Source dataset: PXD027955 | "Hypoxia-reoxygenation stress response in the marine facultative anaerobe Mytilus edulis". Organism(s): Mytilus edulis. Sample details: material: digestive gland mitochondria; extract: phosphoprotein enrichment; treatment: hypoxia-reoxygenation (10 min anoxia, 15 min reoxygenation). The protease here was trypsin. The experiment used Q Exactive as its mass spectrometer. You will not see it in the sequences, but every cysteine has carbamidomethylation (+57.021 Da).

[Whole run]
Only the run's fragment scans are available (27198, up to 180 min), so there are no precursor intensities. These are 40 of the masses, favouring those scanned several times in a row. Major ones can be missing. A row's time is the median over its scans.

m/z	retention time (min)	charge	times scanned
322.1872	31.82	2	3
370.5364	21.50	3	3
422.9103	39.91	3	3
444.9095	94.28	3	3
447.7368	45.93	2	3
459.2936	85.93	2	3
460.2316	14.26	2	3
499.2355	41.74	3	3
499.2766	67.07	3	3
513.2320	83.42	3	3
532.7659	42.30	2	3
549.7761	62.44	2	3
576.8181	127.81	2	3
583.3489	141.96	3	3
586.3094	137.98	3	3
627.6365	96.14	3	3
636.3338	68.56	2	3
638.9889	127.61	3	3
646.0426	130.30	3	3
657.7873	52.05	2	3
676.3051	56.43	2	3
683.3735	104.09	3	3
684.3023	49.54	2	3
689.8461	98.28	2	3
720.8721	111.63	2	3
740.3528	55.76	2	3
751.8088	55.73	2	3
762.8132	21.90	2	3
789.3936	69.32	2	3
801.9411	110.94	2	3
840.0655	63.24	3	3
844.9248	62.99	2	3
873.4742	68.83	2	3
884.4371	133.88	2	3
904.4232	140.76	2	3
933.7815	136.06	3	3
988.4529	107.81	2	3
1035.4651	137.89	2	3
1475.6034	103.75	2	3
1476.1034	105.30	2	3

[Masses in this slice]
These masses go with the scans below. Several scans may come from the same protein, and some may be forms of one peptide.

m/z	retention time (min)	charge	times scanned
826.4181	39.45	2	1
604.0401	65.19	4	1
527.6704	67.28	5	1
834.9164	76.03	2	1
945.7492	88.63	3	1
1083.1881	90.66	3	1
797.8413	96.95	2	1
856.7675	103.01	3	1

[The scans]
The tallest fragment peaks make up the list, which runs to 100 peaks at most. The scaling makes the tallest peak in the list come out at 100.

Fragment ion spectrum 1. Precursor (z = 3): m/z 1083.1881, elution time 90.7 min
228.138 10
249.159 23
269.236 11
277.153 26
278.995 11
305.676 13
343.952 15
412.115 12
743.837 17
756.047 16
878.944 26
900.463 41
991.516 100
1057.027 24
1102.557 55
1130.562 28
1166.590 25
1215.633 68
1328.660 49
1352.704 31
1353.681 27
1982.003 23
What each peak is:
900.463	y(8)
1102.557	y(10) +TT
1215.633	y(11) +L
1352.704	y(12) +H
878.944	y(16)++
1982.003	y(19) +PGA
991.516	y(19)++
1057.027	y(20)++ +M
1130.562	y(21)++ +F
1328.660	y(25)++
277.153	b(2) +IY
249.159	a(2)
Best match: IYAEDPNNAFMPGAGPLHHLTTPEASQNVR (fairly high, 90%)

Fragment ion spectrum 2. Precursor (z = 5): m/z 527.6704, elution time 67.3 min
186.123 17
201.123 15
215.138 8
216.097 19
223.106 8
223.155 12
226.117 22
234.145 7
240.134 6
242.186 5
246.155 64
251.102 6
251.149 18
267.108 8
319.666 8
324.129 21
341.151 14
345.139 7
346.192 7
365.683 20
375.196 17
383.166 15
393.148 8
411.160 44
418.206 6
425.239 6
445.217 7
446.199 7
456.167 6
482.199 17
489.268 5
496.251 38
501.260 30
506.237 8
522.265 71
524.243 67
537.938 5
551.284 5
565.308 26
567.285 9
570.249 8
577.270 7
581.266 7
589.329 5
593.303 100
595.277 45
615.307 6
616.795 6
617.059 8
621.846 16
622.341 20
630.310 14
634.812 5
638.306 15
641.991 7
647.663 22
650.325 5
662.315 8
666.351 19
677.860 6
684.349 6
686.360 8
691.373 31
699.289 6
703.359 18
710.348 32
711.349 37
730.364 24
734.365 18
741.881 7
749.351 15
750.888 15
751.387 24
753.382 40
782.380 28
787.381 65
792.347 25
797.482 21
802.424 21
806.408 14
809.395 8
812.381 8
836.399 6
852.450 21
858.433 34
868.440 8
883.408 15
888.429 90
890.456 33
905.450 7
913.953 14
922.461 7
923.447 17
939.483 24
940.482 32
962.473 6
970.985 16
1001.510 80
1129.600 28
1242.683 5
What each peak is:
246.155	y(2) +AR
375.196	y(3) +E
522.265	y(4) +F
593.303	y(5) +A
730.364	y(6) +H
365.683	y(6)++
787.381	y(7) +G
888.429	y(8) +T
1001.510	y(9) +L
501.260	y(9)++
1129.600	y(10) +K
565.308	y(10)++
1242.683	y(11) +L
621.846	y(11)++
686.360	y(12)++ +E
750.888	y(13)++ +E
858.433	y(15)++ +SQ
922.461	y(16)++ +Q
615.307	y(16)+++
970.985	y(17)++ +P
647.663	y(17)+++
581.266	b(6)
677.860	y(12)-NH3++
741.881	y(13)-H2O++
806.408	y(14)-NH3++
913.953	y(16)-NH3++
962.473	y(17)-NH3++
240.134	b(3)-H2O
215.138	internal-LT
216.097	internal-QS
223.155	internal-HL-CO
226.117	internal-PQ
242.186	internal-LK
251.149	internal-HL
267.108	internal-EH
324.129	internal-GEH
345.139	internal-SQE
411.160	internal-SGEH
570.249	internal-PQSQE
699.289	internal-PQSQEE
751.387	y(13)++ isotope
Best match: VASGEHLPQSQEELKLTGHAFEAR (high, 99%)

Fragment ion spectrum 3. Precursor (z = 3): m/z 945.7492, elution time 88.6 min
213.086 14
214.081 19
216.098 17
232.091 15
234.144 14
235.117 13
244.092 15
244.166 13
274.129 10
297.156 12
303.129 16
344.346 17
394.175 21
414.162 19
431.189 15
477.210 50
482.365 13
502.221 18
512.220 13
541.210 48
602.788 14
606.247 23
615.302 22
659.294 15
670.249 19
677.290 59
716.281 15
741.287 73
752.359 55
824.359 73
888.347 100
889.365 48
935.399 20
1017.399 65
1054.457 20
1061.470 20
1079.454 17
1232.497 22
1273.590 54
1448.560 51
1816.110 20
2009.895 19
What each peak is:
234.144	y(2) +SK
394.175	y(3) +C
541.210	y(4) +M(ox)
670.249	y(5) +E
741.287	y(6) +A
888.347	y(7) +F
1017.399	y(8) +E
1232.497	y(10) +NT
1448.560	y(12) +SE
232.091	b(3) +SSG
303.129	b(4) +A
431.189	b(5) +Q
502.221	b(6) +A
615.302	b(7) +I
752.359	b(8) +H
1273.590	b(13)
477.210	y(4)-CH4SO
677.290	y(6)-CH4SO
824.359	y(7)-CH4SO
716.281	y(12)-NH3++
214.081	b(3)-H2O
414.162	b(5)-NH3
216.098	internal-NT
235.117	internal-HP
244.092	internal-EN
Best match: SSGAQAIHPGYGFLSENTEFAEM(ox)CSK with an M+1 precursor (high, 99%)

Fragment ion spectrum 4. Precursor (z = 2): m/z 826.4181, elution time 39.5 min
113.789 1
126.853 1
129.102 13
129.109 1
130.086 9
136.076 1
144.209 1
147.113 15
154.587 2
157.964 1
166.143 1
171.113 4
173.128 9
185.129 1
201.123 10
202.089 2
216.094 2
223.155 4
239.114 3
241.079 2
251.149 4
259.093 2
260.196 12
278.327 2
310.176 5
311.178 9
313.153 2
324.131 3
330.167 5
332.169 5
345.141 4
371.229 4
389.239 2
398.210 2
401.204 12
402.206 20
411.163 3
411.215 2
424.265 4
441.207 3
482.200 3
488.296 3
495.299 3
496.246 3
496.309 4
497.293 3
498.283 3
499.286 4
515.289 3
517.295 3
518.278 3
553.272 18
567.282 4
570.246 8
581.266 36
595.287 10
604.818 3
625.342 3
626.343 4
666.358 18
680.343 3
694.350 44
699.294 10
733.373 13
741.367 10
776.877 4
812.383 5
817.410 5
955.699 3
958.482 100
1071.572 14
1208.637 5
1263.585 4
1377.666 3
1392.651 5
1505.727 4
What each peak is:
147.113	y(1) +K
260.196	y(2) +L
389.239	y(3) +E
518.278	y(4) +E
733.373	y(6) +SQ
958.482	y(8) +PQ
1071.572	y(9) +L
1208.637	y(10) +H
604.818	y(10)++
741.367	y(13)++ +SGE
776.877	y(14)++ +A
171.113	b(2) +VA
581.266	b(6)
694.350	b(7) +L
1263.585	b(12)
1392.651	b(13) +E
1505.727	b(14) +L
129.102	y(1)-H2O
130.086	y(1)-NH3
371.229	y(3)-H2O
1377.666	y(12)-NH3
553.272	a(6)
666.358	a(7)
817.410	precursor-H2O++
223.155	internal-HL-CO
251.149	internal-HL
259.093	internal-EE
324.131	internal-GEH
345.141	internal-SQE
411.163	internal-SGEH
441.207	internal-PQSQ
699.294	internal-PQSQEE
Best match: VASGEHLPQSQEELK (high, 99%)

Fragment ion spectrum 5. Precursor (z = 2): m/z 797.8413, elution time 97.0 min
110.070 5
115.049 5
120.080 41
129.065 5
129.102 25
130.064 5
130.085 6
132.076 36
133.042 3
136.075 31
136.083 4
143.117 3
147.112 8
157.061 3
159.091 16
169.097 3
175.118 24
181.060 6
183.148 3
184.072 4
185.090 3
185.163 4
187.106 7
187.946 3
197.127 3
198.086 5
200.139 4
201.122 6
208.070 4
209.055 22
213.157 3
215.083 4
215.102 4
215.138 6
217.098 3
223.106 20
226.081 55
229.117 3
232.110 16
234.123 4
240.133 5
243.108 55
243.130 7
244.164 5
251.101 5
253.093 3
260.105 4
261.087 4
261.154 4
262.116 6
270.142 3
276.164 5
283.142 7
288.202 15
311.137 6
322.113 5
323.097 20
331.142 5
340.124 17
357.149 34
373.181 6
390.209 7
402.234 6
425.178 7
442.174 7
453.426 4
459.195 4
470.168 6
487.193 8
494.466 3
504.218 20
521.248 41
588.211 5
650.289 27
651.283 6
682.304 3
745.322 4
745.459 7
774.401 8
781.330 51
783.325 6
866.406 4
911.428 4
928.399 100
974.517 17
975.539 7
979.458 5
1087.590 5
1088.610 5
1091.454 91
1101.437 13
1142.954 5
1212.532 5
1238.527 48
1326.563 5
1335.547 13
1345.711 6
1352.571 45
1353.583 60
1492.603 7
What each peak is:
175.118	y(1) +R
276.164	y(2) +T
390.209	y(3) +N
521.248	y(4) +M
650.289	y(5) +E
781.330	y(6) +M
928.399	y(7) +F
1091.454	y(8) +Y
1238.527	y(9) +F
1352.571	y(10) +N
243.108	b(2) +NQ
357.149	b(3) +N
504.218	b(4) +F
373.181	y(3)-NH3
1335.547	y(10)-NH3
226.081	b(2)-NH3
340.124	b(3)-NH3
487.193	b(4)-NH3
234.123	internal-NF-CO
261.087	internal-ME
262.116	internal-NF
283.142	internal-FY-CO
311.137	internal-FY
425.178	internal-NFY
442.174	internal-YFM
120.080	immonium F
136.075	immonium Y
1353.583	y(10) isotope
Best match: NQNFYFMEMNTR (high, 99%)

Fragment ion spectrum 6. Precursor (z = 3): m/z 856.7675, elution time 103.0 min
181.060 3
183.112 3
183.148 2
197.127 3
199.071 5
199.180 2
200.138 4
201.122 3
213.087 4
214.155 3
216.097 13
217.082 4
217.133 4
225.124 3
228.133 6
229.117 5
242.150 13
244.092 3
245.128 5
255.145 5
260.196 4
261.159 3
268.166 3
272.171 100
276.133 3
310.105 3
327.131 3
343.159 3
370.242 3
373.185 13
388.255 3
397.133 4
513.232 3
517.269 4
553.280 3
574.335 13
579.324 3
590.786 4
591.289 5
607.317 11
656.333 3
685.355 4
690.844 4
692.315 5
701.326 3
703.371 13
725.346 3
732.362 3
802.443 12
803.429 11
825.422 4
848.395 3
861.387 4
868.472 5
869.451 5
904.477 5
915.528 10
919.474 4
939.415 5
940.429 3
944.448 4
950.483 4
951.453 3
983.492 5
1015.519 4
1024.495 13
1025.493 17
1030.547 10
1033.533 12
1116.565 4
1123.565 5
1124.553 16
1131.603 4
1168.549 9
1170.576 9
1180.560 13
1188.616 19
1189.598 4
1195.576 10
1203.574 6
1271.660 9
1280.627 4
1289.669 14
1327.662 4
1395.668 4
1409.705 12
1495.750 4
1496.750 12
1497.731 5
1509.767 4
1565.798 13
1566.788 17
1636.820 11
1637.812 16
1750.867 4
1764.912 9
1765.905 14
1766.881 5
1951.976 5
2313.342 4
What each peak is:
260.196	y(2) +IK
388.255	y(3) +Q
574.335	y(4) +W
703.371	y(5) +E
802.443	y(6) +V
915.528	y(7) +L
1030.547	y(8) +D
1131.603	y(9) +T
1188.616	y(10) +G
1289.669	y(11) +T
242.150	b(2) +LQ
607.317	b(5) +VEH
803.429	b(7) +PV
904.477	b(8) +T
1033.533	b(9) +E
517.269	b(9)++
1180.560	b(10) +M(ox)
590.786	b(10)++
690.844	b(12)++ +VT
1766.881	b(16)
370.242	y(3)-H2O
685.355	y(5)-H2O
1271.660	y(11)-H2O
225.124	b(2)-NH3
1015.519	b(9)-H2O
1116.565	b(10)-CH4SO
214.155	a(2)
579.324	a(5)
591.289	b(10)++ isotope
Best match: LQVEHPVTEM(ox)VTGTDLVEWQIK (high, 99%)

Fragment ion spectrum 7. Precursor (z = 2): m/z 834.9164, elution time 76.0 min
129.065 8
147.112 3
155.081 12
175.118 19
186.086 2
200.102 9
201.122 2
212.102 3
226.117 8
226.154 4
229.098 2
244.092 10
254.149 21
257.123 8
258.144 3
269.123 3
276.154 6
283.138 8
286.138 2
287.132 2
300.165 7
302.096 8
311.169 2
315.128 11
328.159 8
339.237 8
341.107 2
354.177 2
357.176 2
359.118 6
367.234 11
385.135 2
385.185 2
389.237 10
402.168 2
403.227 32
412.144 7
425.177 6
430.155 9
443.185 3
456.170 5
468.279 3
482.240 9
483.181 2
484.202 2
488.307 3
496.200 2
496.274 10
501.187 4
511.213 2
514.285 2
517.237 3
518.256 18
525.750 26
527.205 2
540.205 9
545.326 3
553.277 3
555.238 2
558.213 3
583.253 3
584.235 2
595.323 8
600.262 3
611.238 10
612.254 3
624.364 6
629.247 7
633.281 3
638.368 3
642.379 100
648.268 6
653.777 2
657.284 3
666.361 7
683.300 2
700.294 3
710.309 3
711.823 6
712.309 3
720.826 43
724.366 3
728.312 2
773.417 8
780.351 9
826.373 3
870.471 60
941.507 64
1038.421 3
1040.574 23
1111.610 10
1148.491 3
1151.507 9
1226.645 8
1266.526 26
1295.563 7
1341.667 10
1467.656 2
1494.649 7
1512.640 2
What each peak is:
147.112	y(1) +K
276.154	y(2) +E
389.237	y(3) +I
488.307	y(4) +V
545.326	y(5) +G
642.379	y(6) +P
773.417	y(7) +M
870.471	y(8) +P
941.507	y(9) +A
1040.574	y(10) +V
1111.610	y(11) +A
1226.645	y(12) +D
1341.667	y(13) +D
129.065	b(2) +GA
200.102	b(3) +A
257.123	b(4) +G
328.159	b(5) +A
443.185	b(6) +D
558.213	b(7) +D
629.247	b(8) +A
728.312	b(9) +V
258.144	y(2)-H2O
624.364	y(6)-H2O
425.177	b(6)-H2O
540.205	b(7)-H2O
611.238	b(8)-H2O
710.309	b(9)-H2O
300.165	a(5)
155.081	internal-PG
229.098	internal-PM
244.092	internal-GAD
254.149	internal-PGV
286.138	internal-DAV
302.096	internal-ADD
315.128	internal-AGAD
357.176	internal-DAVA
359.118	internal-GADD
367.234	internal-PGVI
385.185	internal-MPGV
482.240	internal-PMPGV
496.274	internal-PGVIE
595.323	internal-PMPGVI
Best match: GAAGADDAVAPMPGVIEK (high, 99%)

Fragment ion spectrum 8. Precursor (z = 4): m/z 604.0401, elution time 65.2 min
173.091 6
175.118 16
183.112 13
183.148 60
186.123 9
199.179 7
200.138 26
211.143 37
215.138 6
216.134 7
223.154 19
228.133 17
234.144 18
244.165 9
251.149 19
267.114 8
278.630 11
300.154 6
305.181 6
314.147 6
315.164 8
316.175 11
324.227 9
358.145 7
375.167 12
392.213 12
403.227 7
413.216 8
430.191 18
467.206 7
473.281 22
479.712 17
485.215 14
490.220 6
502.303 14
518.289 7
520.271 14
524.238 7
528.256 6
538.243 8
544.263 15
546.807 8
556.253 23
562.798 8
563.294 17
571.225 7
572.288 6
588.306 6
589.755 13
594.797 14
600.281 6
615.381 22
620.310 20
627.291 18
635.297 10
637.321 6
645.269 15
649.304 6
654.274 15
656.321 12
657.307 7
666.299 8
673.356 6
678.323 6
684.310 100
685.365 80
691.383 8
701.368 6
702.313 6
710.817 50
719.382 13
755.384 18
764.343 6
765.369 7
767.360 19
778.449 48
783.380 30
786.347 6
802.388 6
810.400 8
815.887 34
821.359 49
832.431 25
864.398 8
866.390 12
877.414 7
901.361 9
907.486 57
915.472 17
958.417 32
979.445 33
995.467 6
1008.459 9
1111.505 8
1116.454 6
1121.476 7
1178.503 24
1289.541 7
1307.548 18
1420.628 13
What each peak is:
234.144	y(2) +SK
305.181	y(3) +A
392.213	y(4) +S
520.271	y(5) +Q
635.297	y(6) +D
764.343	y(7) +E
821.359	y(8) +G
958.417	y(9) +H
479.712	y(9)++
1121.476	y(10) +Y
1178.503	y(11) +G
589.755	y(11)++
1307.548	y(12) +E
654.274	y(12)++
1420.628	y(13) +I
710.817	y(13)++
767.360	y(14)++ +I
815.887	y(15)++ +P
544.263	y(15)+++
251.149	b(2) +HI
485.215	b(4) +M(ox)S
556.253	b(5) +A
278.630	b(5)++
627.291	b(6) +A
314.147	b(6)++
684.310	b(7) +G
783.380	b(8) +V
216.134	y(2)-H2O
1289.541	y(12)-H2O
645.269	y(12)-H2O++
467.206	b(4)-H2O
538.243	b(5)-H2O
563.294	b(6)-CH4SO
620.310	b(7)-CH4SO
666.299	b(7)-H2O
719.382	b(8)-CH4SO
765.369	b(8)-H2O
223.154	a(2)
528.256	a(5)
755.384	a(8)
183.148	internal-PI-CO
211.143	internal-PI
228.133	internal-AGV
300.154	internal-IEG
324.227	internal-PII
673.356	internal-PIIEGY
Best match: HIM(ox)SAAGVPIIEGYHGEDQSASK (high, 99%)

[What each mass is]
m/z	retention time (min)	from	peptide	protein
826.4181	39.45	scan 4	VASGEHLPQSQEELK	E6.4.1.4A (A0A8S3TR18)
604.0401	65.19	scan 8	HIM(ox)SAAGVPIIEGYHGEDQSASK	E6.4.1.4A (A0A8S3TR18)
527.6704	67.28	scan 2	VASGEHLPQSQEELKLTGHAFEAR	E6.4.1.4A (A0A8S3TR18)
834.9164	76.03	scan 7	GAAGADDAVAPMPGVIEK	E6.4.1.4A (A0A8S3TR18)
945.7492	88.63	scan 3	SSGAQAIHPGYGFLSENTEFAEM(ox)CSK with an M+1 precursor	E6.4.1.4A (A0A8S3TR18)
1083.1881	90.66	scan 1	IYAEDPNNAFMPGAGPLHHLTTPEASQNVR	E6.4.1.4A (A0A8S3TR18)
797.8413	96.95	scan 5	NQNFYFMEMNTR	E6.4.1.4A (A0A8S3TR18)
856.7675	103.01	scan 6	LQVEHPVTEM(ox)VTGTDLVEWQIK	E6.4.1.4A (A0A8S3TR18)

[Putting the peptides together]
- Scans 1, 2, 3, 4, 5, 6, 7 and 8: 8 peptides of E6.4.1.4A (MEDL_48741, A0A8S3TR18). These scans cover residues 92-117, 141-163, 301-388 and 614-631 of its 700 residues.